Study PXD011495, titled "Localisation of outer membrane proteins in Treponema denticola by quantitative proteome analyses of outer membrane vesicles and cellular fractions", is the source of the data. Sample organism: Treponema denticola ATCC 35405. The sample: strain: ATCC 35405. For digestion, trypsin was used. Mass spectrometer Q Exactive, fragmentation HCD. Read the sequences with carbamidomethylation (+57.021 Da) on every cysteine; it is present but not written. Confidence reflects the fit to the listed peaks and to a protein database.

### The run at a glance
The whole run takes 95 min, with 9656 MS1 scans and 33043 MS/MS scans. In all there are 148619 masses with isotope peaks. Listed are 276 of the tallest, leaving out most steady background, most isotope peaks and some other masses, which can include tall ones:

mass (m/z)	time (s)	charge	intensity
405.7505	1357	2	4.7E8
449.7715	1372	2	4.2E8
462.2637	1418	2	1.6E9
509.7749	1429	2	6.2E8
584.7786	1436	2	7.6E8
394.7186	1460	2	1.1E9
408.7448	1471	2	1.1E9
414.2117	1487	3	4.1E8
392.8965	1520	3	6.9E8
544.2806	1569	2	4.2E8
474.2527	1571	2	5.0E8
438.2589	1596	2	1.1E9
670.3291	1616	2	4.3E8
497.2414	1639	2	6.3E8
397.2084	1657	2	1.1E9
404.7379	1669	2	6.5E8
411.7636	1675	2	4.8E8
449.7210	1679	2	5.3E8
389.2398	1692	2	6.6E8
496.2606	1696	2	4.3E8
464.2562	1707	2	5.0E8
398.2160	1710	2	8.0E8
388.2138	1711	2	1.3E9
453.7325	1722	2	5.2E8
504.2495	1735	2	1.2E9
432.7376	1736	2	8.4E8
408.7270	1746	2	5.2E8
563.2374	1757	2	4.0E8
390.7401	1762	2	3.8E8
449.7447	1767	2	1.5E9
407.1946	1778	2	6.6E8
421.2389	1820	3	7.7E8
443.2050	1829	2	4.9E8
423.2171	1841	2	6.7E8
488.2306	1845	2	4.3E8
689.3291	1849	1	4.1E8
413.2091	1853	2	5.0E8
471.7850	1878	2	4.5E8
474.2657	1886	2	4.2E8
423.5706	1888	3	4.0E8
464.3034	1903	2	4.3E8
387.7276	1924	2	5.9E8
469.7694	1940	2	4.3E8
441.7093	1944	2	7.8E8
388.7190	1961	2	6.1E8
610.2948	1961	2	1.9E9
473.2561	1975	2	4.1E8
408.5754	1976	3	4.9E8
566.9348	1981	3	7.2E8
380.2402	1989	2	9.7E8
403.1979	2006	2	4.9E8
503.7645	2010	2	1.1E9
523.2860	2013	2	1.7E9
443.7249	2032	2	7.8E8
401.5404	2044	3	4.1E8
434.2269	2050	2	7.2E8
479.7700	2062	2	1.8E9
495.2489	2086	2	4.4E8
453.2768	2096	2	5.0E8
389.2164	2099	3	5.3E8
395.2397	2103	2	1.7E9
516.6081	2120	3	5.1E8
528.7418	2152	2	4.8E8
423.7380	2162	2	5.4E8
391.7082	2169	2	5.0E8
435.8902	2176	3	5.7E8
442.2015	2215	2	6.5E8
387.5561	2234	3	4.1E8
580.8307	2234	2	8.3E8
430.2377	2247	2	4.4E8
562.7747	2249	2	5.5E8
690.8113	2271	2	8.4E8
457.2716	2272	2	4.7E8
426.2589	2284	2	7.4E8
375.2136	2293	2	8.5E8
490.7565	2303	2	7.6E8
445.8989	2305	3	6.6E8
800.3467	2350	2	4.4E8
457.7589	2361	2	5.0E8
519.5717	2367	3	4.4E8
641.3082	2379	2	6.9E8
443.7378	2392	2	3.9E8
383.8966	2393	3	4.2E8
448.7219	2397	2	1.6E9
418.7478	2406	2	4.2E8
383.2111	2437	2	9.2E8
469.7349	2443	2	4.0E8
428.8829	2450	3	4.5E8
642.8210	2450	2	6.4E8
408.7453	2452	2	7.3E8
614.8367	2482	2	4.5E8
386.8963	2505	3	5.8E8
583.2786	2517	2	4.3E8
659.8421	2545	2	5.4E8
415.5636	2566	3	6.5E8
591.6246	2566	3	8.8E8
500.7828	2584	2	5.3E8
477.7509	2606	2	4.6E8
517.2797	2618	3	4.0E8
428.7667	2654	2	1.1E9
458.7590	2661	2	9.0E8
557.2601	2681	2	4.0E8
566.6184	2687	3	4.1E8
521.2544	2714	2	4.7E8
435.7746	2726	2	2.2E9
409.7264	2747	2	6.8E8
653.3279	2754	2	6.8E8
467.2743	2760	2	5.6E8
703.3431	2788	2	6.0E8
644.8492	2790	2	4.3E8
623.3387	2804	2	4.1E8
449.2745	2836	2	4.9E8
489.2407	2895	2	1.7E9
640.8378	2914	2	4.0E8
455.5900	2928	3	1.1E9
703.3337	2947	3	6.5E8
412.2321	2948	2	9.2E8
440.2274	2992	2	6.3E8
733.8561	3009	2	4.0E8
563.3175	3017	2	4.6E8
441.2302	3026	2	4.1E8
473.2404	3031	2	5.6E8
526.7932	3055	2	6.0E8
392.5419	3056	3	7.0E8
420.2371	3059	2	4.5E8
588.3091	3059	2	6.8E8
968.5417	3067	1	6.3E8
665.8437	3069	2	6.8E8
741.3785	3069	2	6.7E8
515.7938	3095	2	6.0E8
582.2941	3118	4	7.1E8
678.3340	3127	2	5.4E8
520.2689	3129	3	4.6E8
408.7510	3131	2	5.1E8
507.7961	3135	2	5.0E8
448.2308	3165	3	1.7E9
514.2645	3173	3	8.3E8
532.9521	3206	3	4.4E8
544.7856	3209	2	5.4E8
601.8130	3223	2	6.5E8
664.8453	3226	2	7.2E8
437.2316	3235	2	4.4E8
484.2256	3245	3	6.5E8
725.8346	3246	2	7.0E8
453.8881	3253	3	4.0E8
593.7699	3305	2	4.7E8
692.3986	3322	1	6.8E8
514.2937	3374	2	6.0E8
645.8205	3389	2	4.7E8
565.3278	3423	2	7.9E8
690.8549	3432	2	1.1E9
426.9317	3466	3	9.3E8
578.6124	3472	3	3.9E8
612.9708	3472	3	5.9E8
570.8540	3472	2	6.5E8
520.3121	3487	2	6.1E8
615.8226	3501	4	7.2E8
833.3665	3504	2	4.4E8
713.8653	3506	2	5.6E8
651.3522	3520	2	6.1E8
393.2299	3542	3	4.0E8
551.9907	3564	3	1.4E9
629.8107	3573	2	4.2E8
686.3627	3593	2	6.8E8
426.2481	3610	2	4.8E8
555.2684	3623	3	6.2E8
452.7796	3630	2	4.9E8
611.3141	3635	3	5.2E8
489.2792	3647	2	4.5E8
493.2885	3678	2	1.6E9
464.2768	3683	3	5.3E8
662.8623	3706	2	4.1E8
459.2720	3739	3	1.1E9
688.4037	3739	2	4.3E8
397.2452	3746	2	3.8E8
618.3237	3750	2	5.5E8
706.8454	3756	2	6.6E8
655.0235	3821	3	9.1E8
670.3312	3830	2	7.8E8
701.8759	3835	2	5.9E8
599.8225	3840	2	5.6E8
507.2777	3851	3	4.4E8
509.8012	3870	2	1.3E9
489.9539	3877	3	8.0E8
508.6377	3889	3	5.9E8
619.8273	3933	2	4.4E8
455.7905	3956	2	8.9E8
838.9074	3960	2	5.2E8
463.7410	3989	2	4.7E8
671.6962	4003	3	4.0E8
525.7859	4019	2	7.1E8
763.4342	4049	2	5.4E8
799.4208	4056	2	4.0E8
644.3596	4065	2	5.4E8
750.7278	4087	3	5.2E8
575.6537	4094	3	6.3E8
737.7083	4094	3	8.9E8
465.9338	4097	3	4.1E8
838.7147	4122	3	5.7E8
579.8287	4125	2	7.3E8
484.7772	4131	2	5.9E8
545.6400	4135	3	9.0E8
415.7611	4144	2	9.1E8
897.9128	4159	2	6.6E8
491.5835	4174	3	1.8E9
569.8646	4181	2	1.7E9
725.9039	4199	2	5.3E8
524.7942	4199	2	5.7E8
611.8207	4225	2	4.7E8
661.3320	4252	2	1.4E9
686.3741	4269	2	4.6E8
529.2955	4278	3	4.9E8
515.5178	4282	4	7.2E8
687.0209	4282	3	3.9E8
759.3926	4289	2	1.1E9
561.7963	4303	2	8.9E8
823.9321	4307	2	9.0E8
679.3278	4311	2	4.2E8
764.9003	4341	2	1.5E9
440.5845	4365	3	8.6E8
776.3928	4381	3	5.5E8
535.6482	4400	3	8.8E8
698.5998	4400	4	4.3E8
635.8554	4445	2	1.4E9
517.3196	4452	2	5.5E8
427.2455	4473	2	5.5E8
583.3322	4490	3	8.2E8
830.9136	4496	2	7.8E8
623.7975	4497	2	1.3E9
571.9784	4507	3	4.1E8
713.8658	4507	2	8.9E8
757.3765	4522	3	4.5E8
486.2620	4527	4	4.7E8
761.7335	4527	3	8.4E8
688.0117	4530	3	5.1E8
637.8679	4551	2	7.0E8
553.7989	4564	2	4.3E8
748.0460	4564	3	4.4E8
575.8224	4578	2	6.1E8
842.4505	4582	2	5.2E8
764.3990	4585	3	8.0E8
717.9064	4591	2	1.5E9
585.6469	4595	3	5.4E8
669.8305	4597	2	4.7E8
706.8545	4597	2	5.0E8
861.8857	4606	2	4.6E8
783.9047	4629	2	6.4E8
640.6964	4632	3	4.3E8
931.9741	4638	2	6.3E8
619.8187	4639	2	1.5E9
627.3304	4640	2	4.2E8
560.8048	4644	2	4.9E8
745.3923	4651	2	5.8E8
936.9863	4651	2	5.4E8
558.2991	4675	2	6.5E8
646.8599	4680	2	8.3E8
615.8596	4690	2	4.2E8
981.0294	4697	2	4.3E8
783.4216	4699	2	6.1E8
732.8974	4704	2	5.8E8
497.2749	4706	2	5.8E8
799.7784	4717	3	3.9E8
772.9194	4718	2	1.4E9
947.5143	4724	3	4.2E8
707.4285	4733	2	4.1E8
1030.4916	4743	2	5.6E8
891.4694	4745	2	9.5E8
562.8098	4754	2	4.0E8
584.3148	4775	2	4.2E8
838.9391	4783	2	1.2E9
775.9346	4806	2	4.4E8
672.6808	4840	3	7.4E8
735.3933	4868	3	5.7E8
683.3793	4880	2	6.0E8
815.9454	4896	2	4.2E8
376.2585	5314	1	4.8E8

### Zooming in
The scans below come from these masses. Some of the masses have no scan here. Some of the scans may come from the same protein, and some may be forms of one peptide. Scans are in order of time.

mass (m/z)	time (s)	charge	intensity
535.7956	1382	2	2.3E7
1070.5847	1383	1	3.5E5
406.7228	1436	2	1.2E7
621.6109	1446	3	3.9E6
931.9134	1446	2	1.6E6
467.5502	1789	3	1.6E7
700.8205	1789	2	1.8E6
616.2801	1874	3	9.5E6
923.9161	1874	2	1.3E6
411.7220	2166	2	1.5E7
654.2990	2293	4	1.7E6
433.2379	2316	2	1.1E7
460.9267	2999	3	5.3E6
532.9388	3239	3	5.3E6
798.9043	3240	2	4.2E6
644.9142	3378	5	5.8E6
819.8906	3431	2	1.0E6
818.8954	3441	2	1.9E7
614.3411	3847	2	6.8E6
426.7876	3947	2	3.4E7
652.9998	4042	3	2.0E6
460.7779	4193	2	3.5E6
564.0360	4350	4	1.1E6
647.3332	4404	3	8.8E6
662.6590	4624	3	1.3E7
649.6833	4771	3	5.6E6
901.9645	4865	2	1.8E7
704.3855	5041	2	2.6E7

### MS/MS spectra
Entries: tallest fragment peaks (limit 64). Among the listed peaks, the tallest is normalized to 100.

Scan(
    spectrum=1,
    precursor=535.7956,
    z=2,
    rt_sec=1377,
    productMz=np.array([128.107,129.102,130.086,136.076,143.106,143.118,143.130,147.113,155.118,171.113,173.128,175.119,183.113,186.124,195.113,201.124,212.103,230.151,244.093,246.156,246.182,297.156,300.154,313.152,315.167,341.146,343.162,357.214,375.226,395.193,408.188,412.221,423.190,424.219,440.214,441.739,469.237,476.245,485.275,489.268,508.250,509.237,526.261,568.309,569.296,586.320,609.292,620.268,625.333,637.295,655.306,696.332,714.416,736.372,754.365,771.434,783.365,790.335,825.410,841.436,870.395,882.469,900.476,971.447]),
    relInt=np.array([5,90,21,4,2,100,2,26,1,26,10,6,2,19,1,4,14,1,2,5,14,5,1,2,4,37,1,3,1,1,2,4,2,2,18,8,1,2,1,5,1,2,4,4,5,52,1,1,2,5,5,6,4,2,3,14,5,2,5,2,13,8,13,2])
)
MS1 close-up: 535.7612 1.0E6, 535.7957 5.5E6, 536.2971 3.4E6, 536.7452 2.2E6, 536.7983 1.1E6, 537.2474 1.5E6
Top candidate: GLEGKPNEVK
Match confidence: 99%
Fragment matches:
129.102 → y(1)-H2O
130.086 → y(1)-NH3
143.118 → a(2)
147.113 → y(1)
171.113 → b(2)
186.124 → int. GK
212.103 → int. PN
244.093 → int. NE
246.182 → y(2)
297.156 → int. EGK-H2O
300.154 → b(3)
315.167 → int. EGK
341.146 → int. PNE
343.162 → int. NEV
357.214 → y(3)-H2O
375.226 → y(3)
412.221 → int. EGKP
440.214 → int. PNEV
441.739 → y(8)-H2O 2+
469.237 → int. KPNE
485.275 → b(5)
489.268 → y(4)
568.309 → y(5)-H2O
569.296 → y(5)-NH3
586.320 → y(5)
714.416 → y(6)
771.434 → y(7)
825.410 → b(8)
882.469 → y(8)-H2O
900.476 → y(8)

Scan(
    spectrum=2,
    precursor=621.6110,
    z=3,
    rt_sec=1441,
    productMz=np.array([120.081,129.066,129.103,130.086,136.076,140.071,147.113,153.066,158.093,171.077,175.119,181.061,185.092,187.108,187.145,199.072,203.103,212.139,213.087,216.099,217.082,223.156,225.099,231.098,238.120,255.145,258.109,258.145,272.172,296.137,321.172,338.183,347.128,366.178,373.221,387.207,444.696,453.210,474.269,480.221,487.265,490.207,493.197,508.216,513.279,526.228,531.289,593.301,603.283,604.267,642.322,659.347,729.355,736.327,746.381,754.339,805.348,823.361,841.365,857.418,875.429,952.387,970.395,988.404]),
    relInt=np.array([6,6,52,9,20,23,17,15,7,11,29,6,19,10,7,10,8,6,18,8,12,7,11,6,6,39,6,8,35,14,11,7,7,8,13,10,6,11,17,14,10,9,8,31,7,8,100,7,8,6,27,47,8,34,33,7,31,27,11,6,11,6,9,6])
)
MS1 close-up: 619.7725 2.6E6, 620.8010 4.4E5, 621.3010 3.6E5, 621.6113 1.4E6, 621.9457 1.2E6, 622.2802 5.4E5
Top candidate: ETASHIDSM[+15.9949]ESQGTTPR
Match confidence: 99%
Fragment matches:
158.093 → y(1)-NH3
175.119 → y(1)
199.072 → int. ES-H2O
203.103 → a(2)
213.087 → b(2)-H2O
216.099 → int. SQ
217.082 → int. ES
225.099 → int. SH
231.098 → b(2)
255.145 → y(2)-NH3
272.172 → y(2)
296.137 → int. ASH
321.172 → y(6)-H2O 2+
338.183 → int. SHI
366.178 → int. HID
373.221 → y(3)
453.210 → int. SHID
474.269 → y(4)
508.216 → b(5)-H2O
513.279 → y(5)-H2O
526.228 → b(5)
531.289 → y(5)
642.322 → y(6)-NH3
659.347 → y(6)
729.355 → y(7)-NH3
736.327 → b(7)-H2O
746.381 → y(7)
754.339 → b(7)
823.361 → b(8)-H2O
841.365 → b(8)
857.418 → y(8)-H2O
875.429 → y(8)
970.395 → b(9)-H2O
988.404 → b(9)

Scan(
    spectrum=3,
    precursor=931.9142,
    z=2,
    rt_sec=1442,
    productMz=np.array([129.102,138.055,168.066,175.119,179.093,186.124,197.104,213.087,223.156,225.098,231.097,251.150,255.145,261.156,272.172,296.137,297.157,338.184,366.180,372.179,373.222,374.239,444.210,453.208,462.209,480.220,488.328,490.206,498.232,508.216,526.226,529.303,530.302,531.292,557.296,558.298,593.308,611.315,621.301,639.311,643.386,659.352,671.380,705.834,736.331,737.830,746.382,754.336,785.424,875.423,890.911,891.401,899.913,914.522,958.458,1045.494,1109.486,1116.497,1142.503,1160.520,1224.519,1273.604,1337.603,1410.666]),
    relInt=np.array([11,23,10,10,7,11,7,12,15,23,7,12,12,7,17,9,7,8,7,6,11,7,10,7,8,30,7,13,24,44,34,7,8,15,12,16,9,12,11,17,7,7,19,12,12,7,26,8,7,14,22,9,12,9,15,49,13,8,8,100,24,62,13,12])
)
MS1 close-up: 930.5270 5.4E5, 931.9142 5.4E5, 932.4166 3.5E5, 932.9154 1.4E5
The same neutral mass as scan 2, at another charge and at about the same time. The peaks in common include that scan's b(7), y(1), y(2), y(3), y(5), y(6), y(7) and y(8).
Top candidate: ETASHIDSM[+15.9949]ESQGTTPR
Match confidence: 99%
Fragment matches:
175.119 → y(1)
213.087 → b(2)-H2O
231.097 → b(2)
255.145 → y(2)-NH3
272.172 → y(2)
296.137 → int. ASH
338.184 → int. SHI
366.180 → int. HID
373.222 → y(3)
453.208 → int. SHID
498.232 → a(5)
508.216 → b(5)-H2O
526.226 → b(5)
531.292 → y(5)
611.315 → a(6)
621.301 → b(6)-H2O
639.311 → b(6)
659.352 → y(6)
705.834 → y(13)-CH4SO 2+
736.331 → b(7)-H2O
737.830 → y(13) 2+
746.382 → y(7)
754.336 → b(7)
875.423 → y(8)
899.913 → parent-CH4SO 2+
958.458 → y(9)-CH4SO
1045.494 → y(10)-CH4SO
1109.486 → y(10)
1160.520 → y(11)-CH4SO
1224.519 → y(11)
1273.604 → y(12)-CH4SO
1337.603 → y(12)
1410.666 → y(13)-CH4SO

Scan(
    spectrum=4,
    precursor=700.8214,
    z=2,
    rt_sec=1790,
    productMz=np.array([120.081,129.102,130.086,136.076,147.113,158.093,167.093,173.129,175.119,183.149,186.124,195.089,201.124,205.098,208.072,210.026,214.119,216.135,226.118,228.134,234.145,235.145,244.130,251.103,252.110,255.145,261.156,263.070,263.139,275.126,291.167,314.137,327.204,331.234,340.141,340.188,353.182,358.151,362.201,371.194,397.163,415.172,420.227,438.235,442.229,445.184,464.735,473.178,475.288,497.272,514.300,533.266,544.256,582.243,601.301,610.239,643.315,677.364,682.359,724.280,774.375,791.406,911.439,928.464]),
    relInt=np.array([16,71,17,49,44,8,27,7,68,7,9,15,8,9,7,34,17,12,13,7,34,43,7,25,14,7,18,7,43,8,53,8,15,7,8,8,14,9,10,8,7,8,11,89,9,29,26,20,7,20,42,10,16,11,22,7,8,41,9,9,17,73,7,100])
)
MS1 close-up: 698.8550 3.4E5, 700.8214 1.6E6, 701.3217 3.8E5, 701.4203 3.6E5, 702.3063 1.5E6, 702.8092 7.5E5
Top candidate: DYGHHNYPLER
Match confidence: 99%
Fragment matches:
136.076 → imm Y
158.093 → y(1)-NH3
175.119 → y(1)
251.103 → a(2)
340.188 → int. PLE
358.151 → int. YGH
415.172 → int. HNY
445.184 → a(4)
464.735 → y(7) 2+
473.178 → b(4)
497.272 → y(4)-NH3
514.300 → y(4)
533.266 → y(8) 2+
582.243 → a(5)
610.239 → b(5)
643.315 → y(10) 2+
677.364 → y(5)
724.280 → b(6)
774.375 → y(6)-NH3
791.406 → y(6)
911.439 → y(7)-NH3
928.464 → y(7)

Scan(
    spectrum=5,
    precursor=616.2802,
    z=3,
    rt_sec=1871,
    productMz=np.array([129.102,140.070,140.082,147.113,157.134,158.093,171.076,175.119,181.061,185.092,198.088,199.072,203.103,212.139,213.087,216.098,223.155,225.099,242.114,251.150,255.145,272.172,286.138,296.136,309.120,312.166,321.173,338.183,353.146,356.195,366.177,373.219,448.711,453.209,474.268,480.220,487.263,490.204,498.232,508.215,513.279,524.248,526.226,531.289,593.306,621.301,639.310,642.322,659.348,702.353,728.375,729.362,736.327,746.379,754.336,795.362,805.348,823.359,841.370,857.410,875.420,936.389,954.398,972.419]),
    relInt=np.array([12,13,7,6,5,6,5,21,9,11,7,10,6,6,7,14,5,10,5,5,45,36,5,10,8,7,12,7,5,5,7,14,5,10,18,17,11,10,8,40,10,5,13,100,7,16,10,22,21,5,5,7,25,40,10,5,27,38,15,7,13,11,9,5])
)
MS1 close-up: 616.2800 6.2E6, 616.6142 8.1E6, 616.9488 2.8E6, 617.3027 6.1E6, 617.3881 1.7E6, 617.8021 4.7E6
Compared with scan 2, the neutral mass is about 15.99 Da lighter. The peaks in common include that scan's y(1), y(2), y(3), y(4), y(5), y(6), y(7) and y(8). Moved by the same mass: that scan's b(9) to 972.419.
Top candidate: ETASHIDSMESQGTTPR
Match confidence: 99%
Fragment matches:
158.093 → y(1)-NH3
175.119 → y(1)
198.088 → int. SQ-H2O
203.103 → a(2)
213.087 → b(2)-H2O
216.098 → int. SQ
223.155 → int. HI-CO
225.099 → int. SH
251.150 → int. HI
255.145 → y(2)-NH3
272.172 → y(2)
296.136 → int. ASH
321.173 → y(6)-H2O 2+
338.183 → int. SHI
356.195 → y(3)-NH3
366.177 → int. HID
373.219 → y(3)
453.209 → int. SHID
474.268 → y(4)
498.232 → a(5)
508.215 → b(5)-H2O
513.279 → y(5)-H2O
526.226 → b(5)
531.289 → y(5)
621.301 → b(6)-H2O
639.310 → b(6)
642.322 → y(6)-NH3
659.348 → y(6)
728.375 → y(7)-H2O
736.327 → b(7)-H2O
746.379 → y(7)
754.336 → b(7)
823.359 → b(8)-H2O
841.370 → b(8)
857.410 → y(8)-H2O
875.420 → y(8)
954.398 → b(9)-H2O
972.419 → b(9)

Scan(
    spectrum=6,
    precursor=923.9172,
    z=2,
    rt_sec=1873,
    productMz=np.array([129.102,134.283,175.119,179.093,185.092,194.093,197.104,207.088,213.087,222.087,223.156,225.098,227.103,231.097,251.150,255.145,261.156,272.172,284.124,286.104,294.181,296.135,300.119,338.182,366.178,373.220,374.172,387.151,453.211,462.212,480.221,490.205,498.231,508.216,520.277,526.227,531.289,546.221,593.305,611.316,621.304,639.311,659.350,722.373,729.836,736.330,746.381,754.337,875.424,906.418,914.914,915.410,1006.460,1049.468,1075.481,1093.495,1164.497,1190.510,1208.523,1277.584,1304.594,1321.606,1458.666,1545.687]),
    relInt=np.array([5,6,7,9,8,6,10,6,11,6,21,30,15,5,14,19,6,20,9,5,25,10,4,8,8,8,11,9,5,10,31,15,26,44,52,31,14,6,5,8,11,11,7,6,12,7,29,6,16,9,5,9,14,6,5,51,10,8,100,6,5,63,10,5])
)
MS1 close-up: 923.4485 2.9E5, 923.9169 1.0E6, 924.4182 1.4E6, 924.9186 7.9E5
The same neutral mass as scan 5, in a different charge state and at about the same time. The peaks in common include that scan's b(7), y(1), y(2), y(3), y(5), y(6), y(7) and y(8).
Top candidate: ETASHIDSMESQGTTPR
Match confidence: 99%
Fragment matches:
175.119 → y(1)
197.104 → int. SH-CO
207.088 → int. SH-H2O
213.087 → b(2)-H2O
223.156 → int. HI-CO
225.098 → int. SH
231.097 → b(2)
251.150 → int. HI
255.145 → y(2)-NH3
272.172 → y(2)
284.124 → b(3)-H2O
296.135 → int. ASH
338.182 → int. SHI
366.178 → int. HID
373.220 → y(3)
453.211 → int. SHID
498.231 → a(5)
508.216 → b(5)-H2O
526.227 → b(5)
531.289 → y(5)
611.316 → a(6)
621.304 → b(6)-H2O
639.311 → b(6)
659.350 → y(6)
729.836 → y(13) 2+
736.330 → b(7)-H2O
746.381 → y(7)
754.337 → b(7)
875.424 → y(8)
914.914 → parent-H2O 2+
915.410 → parent-NH3 2+
1006.460 → y(9)
1075.481 → y(10)-H2O
1093.495 → y(10)
1190.510 → y(11)-H2O
1208.523 → y(11)
1321.606 → y(12)
1458.666 → y(13)
1545.687 → y(14)

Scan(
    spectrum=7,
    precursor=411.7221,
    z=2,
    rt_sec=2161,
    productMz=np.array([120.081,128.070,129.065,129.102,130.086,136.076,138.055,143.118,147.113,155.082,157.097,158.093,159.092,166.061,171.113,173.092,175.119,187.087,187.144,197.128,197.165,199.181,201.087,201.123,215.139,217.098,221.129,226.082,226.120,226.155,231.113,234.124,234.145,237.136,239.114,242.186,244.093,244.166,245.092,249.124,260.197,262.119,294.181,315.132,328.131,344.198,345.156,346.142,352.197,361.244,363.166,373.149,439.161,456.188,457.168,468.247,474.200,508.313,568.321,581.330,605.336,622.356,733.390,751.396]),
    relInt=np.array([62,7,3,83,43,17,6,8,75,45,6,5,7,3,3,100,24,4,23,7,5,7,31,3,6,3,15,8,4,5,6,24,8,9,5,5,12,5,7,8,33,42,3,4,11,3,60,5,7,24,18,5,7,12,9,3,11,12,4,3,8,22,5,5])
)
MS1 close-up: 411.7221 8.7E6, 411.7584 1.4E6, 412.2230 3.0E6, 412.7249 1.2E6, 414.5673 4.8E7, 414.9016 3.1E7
Top candidate: AENFTIK
Match confidence: 99%
Fragment matches:
120.081 → imm F
129.102 → y(1)-H2O
130.086 → y(1)-NH3
147.113 → y(1)
173.092 → a(2)
187.144 → int. TI-CO
197.128 → int. TI-H2O
201.087 → b(2)
215.139 → int. TI
221.129 → int. FT-CO
226.082 → int. EN-H2O
231.113 → int. FT-H2O
234.124 → int. NF-CO
242.186 → y(2)-H2O
244.093 → int. EN
249.124 → int. FT
260.197 → y(2)
262.119 → int. NF
315.132 → b(3)
345.156 → int. NFT-H2O
361.244 → y(3)
363.166 → int. NFT
508.313 → y(4)
622.356 → y(5)
733.390 → y(6)-H2O
751.396 → y(6)

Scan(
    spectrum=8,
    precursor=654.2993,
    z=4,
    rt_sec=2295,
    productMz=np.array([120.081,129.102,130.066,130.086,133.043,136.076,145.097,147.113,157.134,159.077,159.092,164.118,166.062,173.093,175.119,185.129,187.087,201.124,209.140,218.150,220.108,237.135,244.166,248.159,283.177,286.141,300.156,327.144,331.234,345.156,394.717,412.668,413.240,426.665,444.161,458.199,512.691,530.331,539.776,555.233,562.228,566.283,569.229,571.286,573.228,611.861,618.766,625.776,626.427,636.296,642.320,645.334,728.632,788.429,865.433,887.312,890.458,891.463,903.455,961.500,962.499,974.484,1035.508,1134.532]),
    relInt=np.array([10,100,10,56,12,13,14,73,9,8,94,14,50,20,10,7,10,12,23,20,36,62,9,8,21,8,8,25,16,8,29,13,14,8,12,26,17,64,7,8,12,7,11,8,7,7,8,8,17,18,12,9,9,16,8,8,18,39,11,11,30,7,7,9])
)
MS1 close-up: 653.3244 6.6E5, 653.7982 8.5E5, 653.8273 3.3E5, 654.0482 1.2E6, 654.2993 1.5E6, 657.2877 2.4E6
Top candidate: no confident match

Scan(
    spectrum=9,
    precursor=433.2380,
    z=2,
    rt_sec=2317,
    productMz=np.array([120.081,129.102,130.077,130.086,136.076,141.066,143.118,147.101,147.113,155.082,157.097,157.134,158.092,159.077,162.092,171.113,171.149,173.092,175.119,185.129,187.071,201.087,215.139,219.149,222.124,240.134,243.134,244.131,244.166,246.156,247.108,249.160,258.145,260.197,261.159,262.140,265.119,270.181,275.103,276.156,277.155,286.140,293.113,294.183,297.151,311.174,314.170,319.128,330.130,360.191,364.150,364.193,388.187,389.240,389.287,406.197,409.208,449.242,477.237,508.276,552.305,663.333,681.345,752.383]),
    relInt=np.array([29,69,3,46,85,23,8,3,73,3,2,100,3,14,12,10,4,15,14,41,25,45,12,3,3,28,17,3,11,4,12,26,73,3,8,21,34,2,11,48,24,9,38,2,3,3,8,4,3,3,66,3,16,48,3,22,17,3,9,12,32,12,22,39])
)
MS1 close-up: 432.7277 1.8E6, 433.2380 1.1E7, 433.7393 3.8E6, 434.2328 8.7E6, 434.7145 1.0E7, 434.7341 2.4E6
Top candidate: LAEYLEK
Match confidence: 50%
Other possibilities: IAEYIEK [50%]
Mass alone cannot separate the I and L versions.
Fragment matches under the best match:
129.102 → y(1)-H2O
130.086 → y(1)-NH3
136.076 → imm Y
147.113 → y(1)
157.134 → a(2)
173.092 → int. AE-CO
185.129 → b(2)
201.087 → int. AE
215.139 → int. LE-CO
243.134 → int. LE
249.160 → int. YL-CO
258.145 → y(2)-H2O
265.119 → int. EY-CO
275.103 → int. EY-H2O
276.156 → y(2)
277.155 → int. YL
293.113 → int. EY
314.170 → b(3)
364.150 → int. AEY
388.187 → int. EYL-H2O
389.240 → y(3)
406.197 → int. EYL
449.242 → a(4)
477.237 → b(4)
552.305 → y(4)
663.333 → y(5)-H2O
681.345 → y(5)
752.383 → y(6)

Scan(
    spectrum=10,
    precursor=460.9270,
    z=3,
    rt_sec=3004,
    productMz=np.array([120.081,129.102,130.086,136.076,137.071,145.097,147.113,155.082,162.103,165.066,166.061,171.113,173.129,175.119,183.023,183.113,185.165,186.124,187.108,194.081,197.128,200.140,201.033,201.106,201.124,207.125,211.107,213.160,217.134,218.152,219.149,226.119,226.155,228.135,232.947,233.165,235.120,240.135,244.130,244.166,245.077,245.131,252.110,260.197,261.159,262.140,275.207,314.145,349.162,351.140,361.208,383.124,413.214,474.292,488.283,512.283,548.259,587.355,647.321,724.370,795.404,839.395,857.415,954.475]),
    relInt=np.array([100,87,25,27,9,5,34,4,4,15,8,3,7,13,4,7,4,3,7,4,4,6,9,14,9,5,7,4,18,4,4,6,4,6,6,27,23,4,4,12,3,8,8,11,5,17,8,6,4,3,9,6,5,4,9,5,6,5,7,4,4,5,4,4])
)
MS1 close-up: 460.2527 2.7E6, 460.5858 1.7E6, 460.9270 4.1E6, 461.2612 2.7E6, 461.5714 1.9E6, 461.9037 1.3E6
Top candidate: LFPHNAQVIVDK
Match confidence: 95%
Fragment matches:
120.081 → imm F
129.102 → y(1)-H2O
130.086 → y(1)-NH3
147.113 → y(1)
233.165 → a(2)
244.130 → y(2)-H2O
261.159 → b(2)
262.140 → y(2)
314.145 → int. NAQ
349.162 → int. PHN
361.208 → y(3)
413.214 → int. NAQV
474.292 → y(4)
512.283 → y(9) 2+
548.259 → int. PHNAQ

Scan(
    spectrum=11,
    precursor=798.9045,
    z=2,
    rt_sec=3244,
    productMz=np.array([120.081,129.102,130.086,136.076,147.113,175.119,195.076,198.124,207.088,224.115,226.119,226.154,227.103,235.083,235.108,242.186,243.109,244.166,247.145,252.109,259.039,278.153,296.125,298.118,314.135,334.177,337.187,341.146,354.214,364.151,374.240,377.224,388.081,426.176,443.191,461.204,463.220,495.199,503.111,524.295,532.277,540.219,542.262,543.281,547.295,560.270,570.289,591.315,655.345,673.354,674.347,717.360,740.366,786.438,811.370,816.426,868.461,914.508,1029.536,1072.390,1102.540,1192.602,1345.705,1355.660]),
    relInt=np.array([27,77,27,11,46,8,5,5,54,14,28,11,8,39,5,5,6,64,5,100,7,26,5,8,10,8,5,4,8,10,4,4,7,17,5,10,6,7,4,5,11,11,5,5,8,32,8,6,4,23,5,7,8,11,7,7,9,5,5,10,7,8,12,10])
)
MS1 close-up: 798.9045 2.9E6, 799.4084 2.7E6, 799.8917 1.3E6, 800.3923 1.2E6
Top candidate: HNPESFVILSNDPK
Match confidence: 90%
Fragment matches:
120.081 → imm F
129.102 → y(1)-H2O
130.086 → y(1)-NH3
147.113 → y(1)
224.115 → a(2)
226.154 → y(2)-H2O
227.103 → int. PE
235.083 → b(2)-NH3
235.108 → int. SF
244.166 → y(2)
247.145 → int. FV
252.109 → b(2)
296.125 → int. PES-H2O
314.135 → int. PES
334.177 → int. SFV
341.146 → int. NPE
364.151 → int. ESF
461.204 → int. PESF
463.220 → int. ESFV
542.262 → y(5)-H2O
560.270 → y(5)
655.345 → y(6)-H2O
673.354 → y(6)
786.438 → y(7)
811.370 → b(7)
1345.705 → y(12)

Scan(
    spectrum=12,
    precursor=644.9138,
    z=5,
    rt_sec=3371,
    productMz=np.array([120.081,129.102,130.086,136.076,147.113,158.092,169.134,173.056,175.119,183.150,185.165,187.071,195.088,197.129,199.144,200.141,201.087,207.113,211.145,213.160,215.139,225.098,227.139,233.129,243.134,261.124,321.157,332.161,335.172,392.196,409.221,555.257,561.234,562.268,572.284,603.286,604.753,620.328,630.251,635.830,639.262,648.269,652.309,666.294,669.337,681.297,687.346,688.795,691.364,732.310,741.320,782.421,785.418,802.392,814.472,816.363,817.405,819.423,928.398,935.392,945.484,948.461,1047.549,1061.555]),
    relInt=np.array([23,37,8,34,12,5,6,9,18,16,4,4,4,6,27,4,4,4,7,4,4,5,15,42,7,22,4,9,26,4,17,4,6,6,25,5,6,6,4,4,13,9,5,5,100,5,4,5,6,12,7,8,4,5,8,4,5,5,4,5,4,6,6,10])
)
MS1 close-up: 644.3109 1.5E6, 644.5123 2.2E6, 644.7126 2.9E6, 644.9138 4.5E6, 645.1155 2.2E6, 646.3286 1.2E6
Top candidate: DGAHERPGDGESSVSYHGKPLPYLPYAYR with an M+2 precursor
Match confidence: 90%
Fragment matches:
136.076 → imm Y
158.092 → y(1)-NH3
173.056 → b(2)
175.119 → y(1)
183.150 → int. PL-CO
187.071 → int. GE
195.088 → int. HG
211.145 → int. PL
233.129 → int. PY-CO
261.124 → int. PY
321.157 → y(2)-NH3
332.161 → int. PYA
335.172 → y(5) 2+
392.196 → y(3)-NH3
409.221 → y(3)
555.257 → y(4)-NH3
561.234 → b(11) 2+
572.284 → y(4)
604.753 → b(12) 2+
639.262 → b(13)-H2O 2+
648.269 → b(13) 2+
652.309 → y(5)-NH3
666.294 → b(6)
669.337 → y(5)
688.795 → b(14)-H2O 2+
732.310 → b(15)-H2O 2+
741.320 → b(15) 2+
782.421 → y(6)
935.392 → b(9)
945.484 → y(7)

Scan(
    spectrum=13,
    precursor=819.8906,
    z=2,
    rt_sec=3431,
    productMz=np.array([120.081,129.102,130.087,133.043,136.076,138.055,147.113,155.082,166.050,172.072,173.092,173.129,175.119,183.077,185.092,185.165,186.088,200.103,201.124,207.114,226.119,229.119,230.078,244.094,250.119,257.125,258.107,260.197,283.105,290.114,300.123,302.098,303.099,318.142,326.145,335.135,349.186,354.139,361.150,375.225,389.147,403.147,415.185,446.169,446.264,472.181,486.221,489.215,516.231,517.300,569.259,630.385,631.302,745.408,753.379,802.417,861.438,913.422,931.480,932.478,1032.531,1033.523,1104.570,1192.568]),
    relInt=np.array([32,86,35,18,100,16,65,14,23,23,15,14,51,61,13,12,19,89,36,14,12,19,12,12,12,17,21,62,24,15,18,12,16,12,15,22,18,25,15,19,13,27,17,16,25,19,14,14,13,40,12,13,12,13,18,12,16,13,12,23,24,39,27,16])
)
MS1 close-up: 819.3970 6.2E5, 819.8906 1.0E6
Top candidate: AQGN[+0.9840]YATADDIAADIK with an M+1 precursor
Match confidence: 85%
Fragment matches:
129.102 → y(1)-H2O
130.087 → y(1)-NH3
136.076 → imm Y
147.113 → y(1)
183.077 → b(2)-NH3
200.103 → b(2)
257.125 → b(3)
258.107 → int. AAD
260.197 → y(2)
302.098 → int. ADD
354.139 → b(4)-H2O
375.225 → y(3)
403.147 → int. TADD
415.185 → int. ADDI
446.264 → y(4)
517.300 → y(5)
630.385 → y(6)
745.408 → y(7)
931.480 → y(9)
932.478 → y(9) isotope
1032.531 → y(10)

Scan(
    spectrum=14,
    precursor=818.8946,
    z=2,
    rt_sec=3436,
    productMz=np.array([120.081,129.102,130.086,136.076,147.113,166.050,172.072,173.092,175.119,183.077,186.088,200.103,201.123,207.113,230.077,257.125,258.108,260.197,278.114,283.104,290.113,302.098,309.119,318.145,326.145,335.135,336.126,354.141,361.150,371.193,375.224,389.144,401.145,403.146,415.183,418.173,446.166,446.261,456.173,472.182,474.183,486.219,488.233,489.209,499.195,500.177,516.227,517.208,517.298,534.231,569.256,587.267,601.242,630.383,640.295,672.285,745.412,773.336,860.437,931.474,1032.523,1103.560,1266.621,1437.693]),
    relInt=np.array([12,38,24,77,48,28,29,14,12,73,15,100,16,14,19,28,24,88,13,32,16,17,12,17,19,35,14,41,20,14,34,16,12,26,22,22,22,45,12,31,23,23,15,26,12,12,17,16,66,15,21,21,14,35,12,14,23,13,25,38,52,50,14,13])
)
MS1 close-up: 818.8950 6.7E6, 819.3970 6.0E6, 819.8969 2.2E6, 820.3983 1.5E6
Top candidate: AQGNYATADDIAADIK
Match confidence: 99%
Fragment matches:
129.102 → y(1)-H2O
130.086 → y(1)-NH3
136.076 → imm Y
147.113 → y(1)
172.072 → int. GN
173.092 → int. AT
183.077 → b(2)-NH3
186.088 → int. QG
200.103 → b(2)
257.125 → b(3)
258.108 → int. AAD
260.197 → y(2)
278.114 → int. NY
302.098 → int. ADD
335.135 → int. GNY
354.141 → b(4)-NH3
371.193 → int. DIAA
375.224 → y(3)
403.146 → int. TADD
415.183 → int. ADDI
446.261 → y(4)
517.208 → b(5)-NH3
517.298 → y(5)
534.231 → b(5)
630.383 → y(6)
745.412 → y(7)
860.437 → y(8)
931.474 → y(9)
1032.523 → y(10)
1103.560 → y(11)
1266.621 → y(12)
1437.693 → y(14)

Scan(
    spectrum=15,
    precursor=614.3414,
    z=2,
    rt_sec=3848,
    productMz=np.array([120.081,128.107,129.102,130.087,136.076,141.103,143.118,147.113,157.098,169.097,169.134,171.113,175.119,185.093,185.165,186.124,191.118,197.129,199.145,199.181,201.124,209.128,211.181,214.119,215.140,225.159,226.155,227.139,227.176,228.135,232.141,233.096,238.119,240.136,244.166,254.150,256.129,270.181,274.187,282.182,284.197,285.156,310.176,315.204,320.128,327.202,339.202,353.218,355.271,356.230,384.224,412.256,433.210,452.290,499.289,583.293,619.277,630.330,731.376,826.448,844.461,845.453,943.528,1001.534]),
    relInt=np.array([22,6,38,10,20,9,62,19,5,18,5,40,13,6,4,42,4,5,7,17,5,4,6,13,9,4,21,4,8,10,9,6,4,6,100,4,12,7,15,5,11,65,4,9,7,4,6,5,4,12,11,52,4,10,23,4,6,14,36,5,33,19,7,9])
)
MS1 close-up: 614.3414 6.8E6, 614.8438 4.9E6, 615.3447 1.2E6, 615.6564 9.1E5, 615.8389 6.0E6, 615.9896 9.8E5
Top candidate: GLNVLTMSPAPK
Match confidence: 99%
Fragment matches:
129.102 → y(1)-H2O
130.087 → y(1)-NH3
141.103 → int. PA-CO
143.118 → a(2)
147.113 → y(1)
157.098 → int. SP-CO
169.097 → int. PA
171.113 → b(2)
185.093 → int. SP
186.124 → int. NV-CO
197.129 → int. LT-H2O
214.119 → int. NV
215.140 → int. LT
226.155 → y(2)-H2O
227.139 → y(2)-NH3
228.135 → int. LN
233.096 → int. TM
238.119 → int. SPA-H2O
244.166 → y(2)
256.129 → int. SPA
285.156 → b(3)
315.204 → y(3)
320.128 → int. TMS
327.202 → int. LNV
356.230 → a(4)
384.224 → b(4)
412.256 → y(4)
433.210 → int. LTMS
499.289 → y(5)
630.330 → y(6)
731.376 → y(7)
826.448 → y(8)-H2O
844.461 → y(8)
943.528 → y(9)

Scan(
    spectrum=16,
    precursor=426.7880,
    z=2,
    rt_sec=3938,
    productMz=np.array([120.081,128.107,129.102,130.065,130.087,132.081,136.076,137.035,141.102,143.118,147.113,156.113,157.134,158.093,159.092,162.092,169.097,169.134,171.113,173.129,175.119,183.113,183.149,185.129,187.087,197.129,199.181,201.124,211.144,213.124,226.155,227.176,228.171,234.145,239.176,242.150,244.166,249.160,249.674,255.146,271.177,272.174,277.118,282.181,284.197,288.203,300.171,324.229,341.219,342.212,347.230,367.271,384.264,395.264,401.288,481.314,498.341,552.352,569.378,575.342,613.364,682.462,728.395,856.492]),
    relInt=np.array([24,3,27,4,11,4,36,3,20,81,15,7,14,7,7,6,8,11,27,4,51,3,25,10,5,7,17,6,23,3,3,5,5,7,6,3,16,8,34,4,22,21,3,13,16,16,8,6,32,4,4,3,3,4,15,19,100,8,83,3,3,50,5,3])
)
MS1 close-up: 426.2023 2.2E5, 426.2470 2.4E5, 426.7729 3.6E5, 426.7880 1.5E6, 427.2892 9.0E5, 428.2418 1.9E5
Top candidate: GLIAPIIR
Match confidence: 99%
Fragment matches:
141.102 → int. AP-CO
143.118 → a(2)
157.134 → int. IA-CO
158.093 → y(1)-NH3
169.097 → int. AP
171.113 → b(2)
175.119 → y(1)
183.149 → int. PI-CO
185.129 → int. IA
199.181 → int. LI-CO
211.144 → int. PI
227.176 → int. LI
249.674 → y(4) 2+
271.177 → y(2)-NH3
282.181 → int. IAP
284.197 → b(3)
288.203 → y(2)
324.229 → int. PII
384.264 → y(3)-NH3
395.264 → int. LIAP
401.288 → y(3)
481.314 → y(4)-NH3
498.341 → y(4)
552.352 → y(5)-NH3
569.378 → y(5)
682.462 → y(6)

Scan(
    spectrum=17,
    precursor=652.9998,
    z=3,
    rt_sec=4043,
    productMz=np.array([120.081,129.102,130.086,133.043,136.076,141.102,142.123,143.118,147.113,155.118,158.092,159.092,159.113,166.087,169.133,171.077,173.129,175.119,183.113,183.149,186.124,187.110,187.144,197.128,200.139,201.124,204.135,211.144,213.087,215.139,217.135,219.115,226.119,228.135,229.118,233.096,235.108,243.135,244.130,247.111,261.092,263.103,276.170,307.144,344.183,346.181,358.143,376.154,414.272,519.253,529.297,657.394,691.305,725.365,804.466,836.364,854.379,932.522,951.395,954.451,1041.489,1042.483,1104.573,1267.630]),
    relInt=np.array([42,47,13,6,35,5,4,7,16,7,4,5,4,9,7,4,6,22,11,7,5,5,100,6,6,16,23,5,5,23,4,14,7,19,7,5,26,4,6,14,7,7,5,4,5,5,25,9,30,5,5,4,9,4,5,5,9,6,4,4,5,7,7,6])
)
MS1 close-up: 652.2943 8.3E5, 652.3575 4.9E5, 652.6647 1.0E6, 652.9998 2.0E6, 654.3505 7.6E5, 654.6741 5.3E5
Top candidate: TIEVM[+15.9949]VYGDGAFKDPIGK with an M+1 precursor
Match confidence: 99%
Fragment matches:
120.081 → imm F
129.102 → y(1)-H2O
130.086 → y(1)-NH3
136.076 → imm Y
147.113 → y(1)
159.113 → y(3) 2+
183.149 → int. PI-CO
186.124 → y(2)-H2O
187.110 → y(2)-NH3
187.144 → a(2)
197.128 → b(2)-H2O
201.124 → int. EV-CO
204.135 → y(2)
211.144 → int. PI
213.087 → int. DP
215.139 → b(2)
219.115 → int. AF
229.118 → int. EV
243.135 → int. IE
244.130 → int. KD
247.111 → int. VM[+15.9949]
276.170 → int. FK
344.183 → b(3)
346.181 → int. VM[+15.9949]V
358.143 → int. EVM[+15.9949]-H2O
376.154 → int. EVM[+15.9949]
414.272 → y(4)
529.297 → y(5)
657.394 → y(6)
804.466 → y(7)
932.522 → y(9)
1104.573 → y(11)
1267.630 → y(12)

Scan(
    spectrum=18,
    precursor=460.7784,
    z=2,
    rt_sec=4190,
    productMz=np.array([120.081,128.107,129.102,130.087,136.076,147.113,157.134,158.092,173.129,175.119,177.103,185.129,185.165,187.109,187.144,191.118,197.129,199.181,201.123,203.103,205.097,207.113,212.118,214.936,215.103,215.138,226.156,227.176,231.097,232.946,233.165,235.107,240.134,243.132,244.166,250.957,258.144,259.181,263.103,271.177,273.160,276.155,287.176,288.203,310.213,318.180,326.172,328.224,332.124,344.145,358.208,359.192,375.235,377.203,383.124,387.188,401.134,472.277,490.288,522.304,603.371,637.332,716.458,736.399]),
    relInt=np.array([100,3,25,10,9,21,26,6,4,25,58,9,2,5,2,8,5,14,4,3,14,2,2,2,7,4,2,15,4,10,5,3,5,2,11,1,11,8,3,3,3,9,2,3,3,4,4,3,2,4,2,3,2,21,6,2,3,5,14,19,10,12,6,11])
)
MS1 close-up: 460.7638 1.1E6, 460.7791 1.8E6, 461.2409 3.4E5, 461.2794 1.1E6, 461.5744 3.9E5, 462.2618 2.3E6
Top candidate: GFLLLTEK
Match confidence: 99%
Fragment matches:
120.081 → imm F
129.102 → y(1)-H2O
130.087 → y(1)-NH3
147.113 → y(1)
177.103 → a(2)
187.144 → int. LT-CO
197.129 → int. LT-H2O
199.181 → int. LL-CO
203.103 → int. TE-CO
205.097 → b(2)
215.138 → int. LT
227.176 → int. LL
231.097 → int. TE
258.144 → y(2)-H2O
276.155 → y(2)
310.213 → int. LLT-H2O
318.180 → b(3)
328.224 → int. LLT
359.192 → y(3)-H2O
377.203 → y(3)
472.277 → y(4)-H2O
490.288 → y(4)
603.371 → y(5)
716.458 → y(6)

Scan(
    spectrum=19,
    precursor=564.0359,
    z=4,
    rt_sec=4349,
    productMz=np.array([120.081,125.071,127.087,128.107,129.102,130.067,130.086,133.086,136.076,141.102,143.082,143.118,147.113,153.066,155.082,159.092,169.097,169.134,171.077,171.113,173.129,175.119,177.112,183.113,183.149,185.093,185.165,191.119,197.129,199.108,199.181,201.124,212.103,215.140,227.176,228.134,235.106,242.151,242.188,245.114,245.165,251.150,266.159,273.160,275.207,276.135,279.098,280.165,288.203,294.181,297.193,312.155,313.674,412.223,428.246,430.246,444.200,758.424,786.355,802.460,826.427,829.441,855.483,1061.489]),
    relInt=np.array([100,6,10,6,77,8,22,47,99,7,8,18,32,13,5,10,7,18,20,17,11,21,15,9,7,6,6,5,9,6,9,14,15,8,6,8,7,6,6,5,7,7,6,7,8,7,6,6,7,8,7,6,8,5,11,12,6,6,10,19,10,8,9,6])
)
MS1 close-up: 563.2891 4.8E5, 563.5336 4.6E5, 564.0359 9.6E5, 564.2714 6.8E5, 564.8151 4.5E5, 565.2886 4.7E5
Top candidate: unknown

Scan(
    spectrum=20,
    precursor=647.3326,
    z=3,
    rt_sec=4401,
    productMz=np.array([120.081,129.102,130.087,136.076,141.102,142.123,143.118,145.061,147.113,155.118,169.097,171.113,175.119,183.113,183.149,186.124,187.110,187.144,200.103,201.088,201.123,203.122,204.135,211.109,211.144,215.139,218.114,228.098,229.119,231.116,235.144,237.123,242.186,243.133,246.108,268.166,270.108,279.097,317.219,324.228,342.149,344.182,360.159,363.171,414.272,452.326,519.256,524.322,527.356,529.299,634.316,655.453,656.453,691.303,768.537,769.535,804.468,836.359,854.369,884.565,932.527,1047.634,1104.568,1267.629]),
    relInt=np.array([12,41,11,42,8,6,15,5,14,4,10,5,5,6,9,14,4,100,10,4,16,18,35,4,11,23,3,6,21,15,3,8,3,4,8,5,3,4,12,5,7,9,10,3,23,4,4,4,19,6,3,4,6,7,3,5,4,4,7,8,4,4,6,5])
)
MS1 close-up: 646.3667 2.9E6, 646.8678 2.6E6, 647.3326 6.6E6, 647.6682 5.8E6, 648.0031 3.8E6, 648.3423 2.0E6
Top candidate: TIEVMVYGDGAFKDPIGK
Match confidence: 99%
Fragment matches:
120.081 → imm F
129.102 → y(1)-H2O
130.087 → y(1)-NH3
136.076 → imm Y
143.118 → int. IG-CO
147.113 → y(1)
171.113 → int. IG
183.149 → int. PI-CO
186.124 → y(2)-H2O
187.110 → y(2)-NH3
187.144 → a(2)
201.123 → int. EV-CO
203.122 → int. VM-CO
204.135 → y(2)
211.109 → int. EV-H2O
211.144 → int. PI
215.139 → b(2)
229.119 → int. EV
231.116 → int. VM
243.133 → int. IE
268.166 → int. PIG
317.219 → y(3)
342.149 → int. EVM-H2O
344.182 → b(3)
360.159 → int. EVM
414.272 → y(4)
529.299 → y(5)
634.316 → y(12) 2+
804.468 → y(7)
932.527 → y(9)
1104.568 → y(11)
1267.629 → y(12)

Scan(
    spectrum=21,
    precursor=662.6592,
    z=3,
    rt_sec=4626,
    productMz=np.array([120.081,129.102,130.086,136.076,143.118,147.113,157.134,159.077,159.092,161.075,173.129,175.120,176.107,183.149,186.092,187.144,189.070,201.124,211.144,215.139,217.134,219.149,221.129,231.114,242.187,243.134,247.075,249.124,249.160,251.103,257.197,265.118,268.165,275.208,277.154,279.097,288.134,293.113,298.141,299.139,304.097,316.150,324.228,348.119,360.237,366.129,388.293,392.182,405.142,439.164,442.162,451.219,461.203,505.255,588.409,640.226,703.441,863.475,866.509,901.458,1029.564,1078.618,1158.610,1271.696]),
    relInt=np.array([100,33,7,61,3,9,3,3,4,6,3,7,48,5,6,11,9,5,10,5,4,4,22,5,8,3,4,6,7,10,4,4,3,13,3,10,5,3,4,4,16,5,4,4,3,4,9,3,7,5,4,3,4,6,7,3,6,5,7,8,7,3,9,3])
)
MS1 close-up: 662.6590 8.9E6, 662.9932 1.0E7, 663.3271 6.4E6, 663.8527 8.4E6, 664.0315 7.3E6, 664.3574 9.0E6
Top candidate: FTGMDYIEYYDSIIKK
Match confidence: 99%
Fragment matches:
120.081 → imm F
129.102 → y(1)-H2O
130.086 → y(1)-NH3
136.076 → imm Y
147.113 → y(1)
159.077 → int. TG
161.075 → int. GM-CO
173.129 → int. SI-CO
189.070 → int. GM
201.124 → int. SI
215.139 → int. IE-CO
221.129 → a(2)
231.114 → b(2)-H2O
242.187 → int. IK
243.134 → int. IE
247.075 → int. MD
249.124 → b(2)
249.160 → int. YI-CO
251.103 → int. DY-CO
257.197 → y(2)-H2O
265.118 → int. EY-CO
275.208 → y(2)
277.154 → int. YI
279.097 → int. DY
288.134 → b(3)-H2O
293.113 → int. EY
298.141 → int. DSI-H2O
304.097 → int. GMD
316.150 → int. DSI
348.119 → int. YDS-H2O
366.129 → int. YDS
388.293 → y(3)
392.182 → int. DYI
405.142 → int. TGMD
442.162 → int. YYD
588.409 → y(5)
703.441 → y(6)
866.509 → y(7)
1029.564 → y(8)
1158.610 → y(9)
1271.696 → y(10)

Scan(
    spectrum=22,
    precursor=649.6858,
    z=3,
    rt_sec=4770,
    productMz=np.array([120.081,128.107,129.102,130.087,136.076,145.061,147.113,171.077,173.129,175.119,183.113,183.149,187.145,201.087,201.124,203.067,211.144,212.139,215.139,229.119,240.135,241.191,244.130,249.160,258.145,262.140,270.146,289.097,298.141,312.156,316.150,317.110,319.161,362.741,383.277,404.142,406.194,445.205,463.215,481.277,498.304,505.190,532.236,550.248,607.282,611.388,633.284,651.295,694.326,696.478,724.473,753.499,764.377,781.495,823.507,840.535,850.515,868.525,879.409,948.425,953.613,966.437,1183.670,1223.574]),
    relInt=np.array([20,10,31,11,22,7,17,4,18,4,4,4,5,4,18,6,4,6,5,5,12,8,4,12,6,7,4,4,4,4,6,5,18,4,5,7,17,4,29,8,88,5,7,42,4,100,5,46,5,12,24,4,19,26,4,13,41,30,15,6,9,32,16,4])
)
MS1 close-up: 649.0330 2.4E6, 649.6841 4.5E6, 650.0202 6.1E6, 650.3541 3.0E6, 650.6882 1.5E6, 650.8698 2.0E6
Top candidate: RLIDLIGSLSDLTSGSGDK
Match confidence: 99%
Fragment matches:
129.102 → y(1)-H2O
130.087 → y(1)-NH3
145.061 → int. GS
147.113 → y(1)
173.129 → int. SL-CO
183.113 → int. SL-H2O
187.145 → int. LT-CO
201.124 → int. SL
203.067 → int. SD
215.139 → int. LT
229.119 → int. ID
240.135 → int. IGS-H2O
244.130 → y(2)-H2O
258.145 → int. IGS
262.140 → y(2)
298.141 → int. LSD-H2O
316.150 → int. LSD
317.110 → int. GSGD
319.161 → y(3)
362.741 → b(6) 2+
383.277 → b(3)
406.194 → y(4)
445.205 → y(5)-H2O
463.215 → y(5)
481.277 → b(4)-NH3
498.304 → b(4)
532.236 → y(6)-H2O
550.248 → y(6)
611.388 → b(5)
633.284 → y(7)-H2O
651.295 → y(7)
696.478 → a(6)
724.473 → b(6)
753.499 → a(7)
764.377 → y(8)
781.495 → b(7)
840.535 → a(8)
850.515 → b(8)-H2O
868.525 → b(8)
879.409 → y(9)
948.425 → y(10)-H2O
966.437 → y(10)
1183.670 → b(11)
1223.574 → y(13)

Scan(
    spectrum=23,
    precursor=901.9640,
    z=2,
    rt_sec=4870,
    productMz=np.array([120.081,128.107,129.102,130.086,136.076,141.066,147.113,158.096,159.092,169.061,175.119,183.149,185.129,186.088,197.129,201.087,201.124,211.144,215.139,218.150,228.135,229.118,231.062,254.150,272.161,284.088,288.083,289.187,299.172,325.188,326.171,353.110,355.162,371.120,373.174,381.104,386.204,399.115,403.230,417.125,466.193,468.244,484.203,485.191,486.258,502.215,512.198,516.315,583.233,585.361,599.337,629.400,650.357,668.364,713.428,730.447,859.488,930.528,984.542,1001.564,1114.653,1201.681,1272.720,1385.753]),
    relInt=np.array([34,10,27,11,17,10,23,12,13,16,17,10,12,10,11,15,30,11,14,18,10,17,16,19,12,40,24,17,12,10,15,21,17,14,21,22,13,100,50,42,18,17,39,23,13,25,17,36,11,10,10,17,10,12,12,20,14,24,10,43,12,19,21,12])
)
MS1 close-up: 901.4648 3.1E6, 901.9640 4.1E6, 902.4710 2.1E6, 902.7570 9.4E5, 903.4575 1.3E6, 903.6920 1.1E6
Top candidate: EGDDIASIAAETLLNAAK with an M+1 precursor
Match confidence: 99%
Fragment matches:
129.102 → y(1)-H2O
130.086 → y(1)-NH3
147.113 → y(1)
169.061 → b(2)-H2O
185.129 → int. IA
186.088 → int. NA
197.129 → int. TL-H2O
201.087 → int. AE
201.124 → y(2)-NH3
215.139 → int. TL
218.150 → y(2)
228.135 → int. LN
229.118 → int. DI
231.062 → int. DD
272.161 → y(3)-NH3
284.088 → b(3)-H2O
288.083 → int. GDD
289.187 → y(3)
299.172 → int. LNA
373.174 → int. AAET
386.204 → y(4)-NH3
399.115 → b(4)-H2O
403.230 → y(4)
417.125 → b(4)
512.198 → b(5)-H2O
516.315 → y(5)
583.233 → b(6)-H2O
629.400 → y(6)
730.447 → y(7)
859.488 → y(8)
930.528 → y(9)
984.542 → y(10)-NH3
1001.564 → y(10)
1114.653 → y(11)
1201.681 → y(12)
1272.720 → y(13)

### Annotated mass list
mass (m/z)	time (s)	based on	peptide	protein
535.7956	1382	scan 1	GLEGKPNEVK	Coenzyme F420:L-glutamate ligase-like domain-containing protein (Q73RG8)
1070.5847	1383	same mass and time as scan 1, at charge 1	GLEGKPNEVK	Coenzyme F420:L-glutamate ligase-like domain-containing protein (Q73RG8)
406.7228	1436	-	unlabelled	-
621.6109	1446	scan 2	ETASHIDSM[+15.9949]ESQGTTPR	Coenzyme F420:L-glutamate ligase-like domain-containing protein (Q73RG8)
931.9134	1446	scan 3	ETASHIDSM[+15.9949]ESQGTTPR	Coenzyme F420:L-glutamate ligase-like domain-containing protein (Q73RG8)
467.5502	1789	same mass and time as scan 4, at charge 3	DYGHHNYPLER	BAAT/Acyl-CoA thioester hydrolase C-terminal domain-containing protein (Q73KP3)
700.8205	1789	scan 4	DYGHHNYPLER	BAAT/Acyl-CoA thioester hydrolase C-terminal domain-containing protein (Q73KP3)
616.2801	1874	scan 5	ETASHIDSMESQGTTPR	Coenzyme F420:L-glutamate ligase-like domain-containing protein (Q73RG8)
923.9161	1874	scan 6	ETASHIDSMESQGTTPR	Coenzyme F420:L-glutamate ligase-like domain-containing protein (Q73RG8)
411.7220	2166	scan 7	AENFTIK	Coenzyme F420:L-glutamate ligase-like domain-containing protein (Q73RG8)
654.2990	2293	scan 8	unlabelled	-
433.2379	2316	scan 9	LAEYLEK (I or L uncertain)	Coenzyme F420:L-glutamate ligase-like domain-containing protein (Q73RG8)
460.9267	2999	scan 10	LFPHNAQVIVDK	Coenzyme F420:L-glutamate ligase-like domain-containing protein (Q73RG8)
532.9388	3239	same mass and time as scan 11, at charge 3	HNPESFVILSNDPK	Coenzyme F420:L-glutamate ligase-like domain-containing protein (Q73RG8)
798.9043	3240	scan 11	HNPESFVILSNDPK	Coenzyme F420:L-glutamate ligase-like domain-containing protein (Q73RG8)
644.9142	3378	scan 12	DGAHERPGDGESSVSYHGKPLPYLPYAYR with an M+2 precursor	BAAT/Acyl-CoA thioester hydrolase C-terminal domain-containing protein (Q73KP3)
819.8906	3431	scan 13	AQGN[+0.9840]YATADDIAADIK with an M+1 precursor	Coenzyme F420:L-glutamate ligase-like domain-containing protein (Q73RG8)
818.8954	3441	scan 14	AQGNYATADDIAADIK	Coenzyme F420:L-glutamate ligase-like domain-containing protein (Q73RG8)
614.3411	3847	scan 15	GLNVLTMSPAPK	BAAT/Acyl-CoA thioester hydrolase C-terminal domain-containing protein (Q73KP3)
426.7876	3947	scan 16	GLIAPIIR	Coenzyme F420:L-glutamate ligase-like domain-containing protein (Q73RG8)
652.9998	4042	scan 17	TIEVM[+15.9949]VYGDGAFKDPIGK with an M+1 precursor	Coenzyme F420:L-glutamate ligase-like domain-containing protein (Q73RG8)
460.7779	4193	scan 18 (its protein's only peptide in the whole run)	GFLLLTEK	Small ribosomal subunit Rsm22 (Q73RK7) (rests on one peptide)
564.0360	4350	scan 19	unlabelled	-
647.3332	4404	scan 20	TIEVMVYGDGAFKDPIGK	Coenzyme F420:L-glutamate ligase-like domain-containing protein (Q73RG8)
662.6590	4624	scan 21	FTGMDYIEYYDSIIKK	Coenzyme F420:L-glutamate ligase-like domain-containing protein (Q73RG8)
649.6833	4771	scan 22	RLIDLIGSLSDLTSGSGDK	Coenzyme F420:L-glutamate ligase-like domain-containing protein (Q73RG8)
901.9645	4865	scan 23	EGDDIASIAAETLLNAAK with an M+1 precursor	Coenzyme F420:L-glutamate ligase-like domain-containing protein (Q73RG8)
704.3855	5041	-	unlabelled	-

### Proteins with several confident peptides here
- Scans 1, 2, 3, 5, 6, 7, 9, 10, 11, 13, 14, 16, 17, 20, 21, 22 and 23: 12 peptides of Coenzyme F420:L-glutamate ligase-like domain-containing protein (TDE_0120, Q73RG8). These scans cover residues 11-43, 58-73, 156-185, 252-263, 275-292, 308-317, 338-344 and 348-383 of its 399 residues.
- Scans 4, 12 and 15: 3 peptides of BAAT/Acyl-CoA thioester hydrolase C-terminal domain-containing protein (TDE_2174, Q73KP3). These scans cover residues 52-74 and 134-162 of its 311 residues.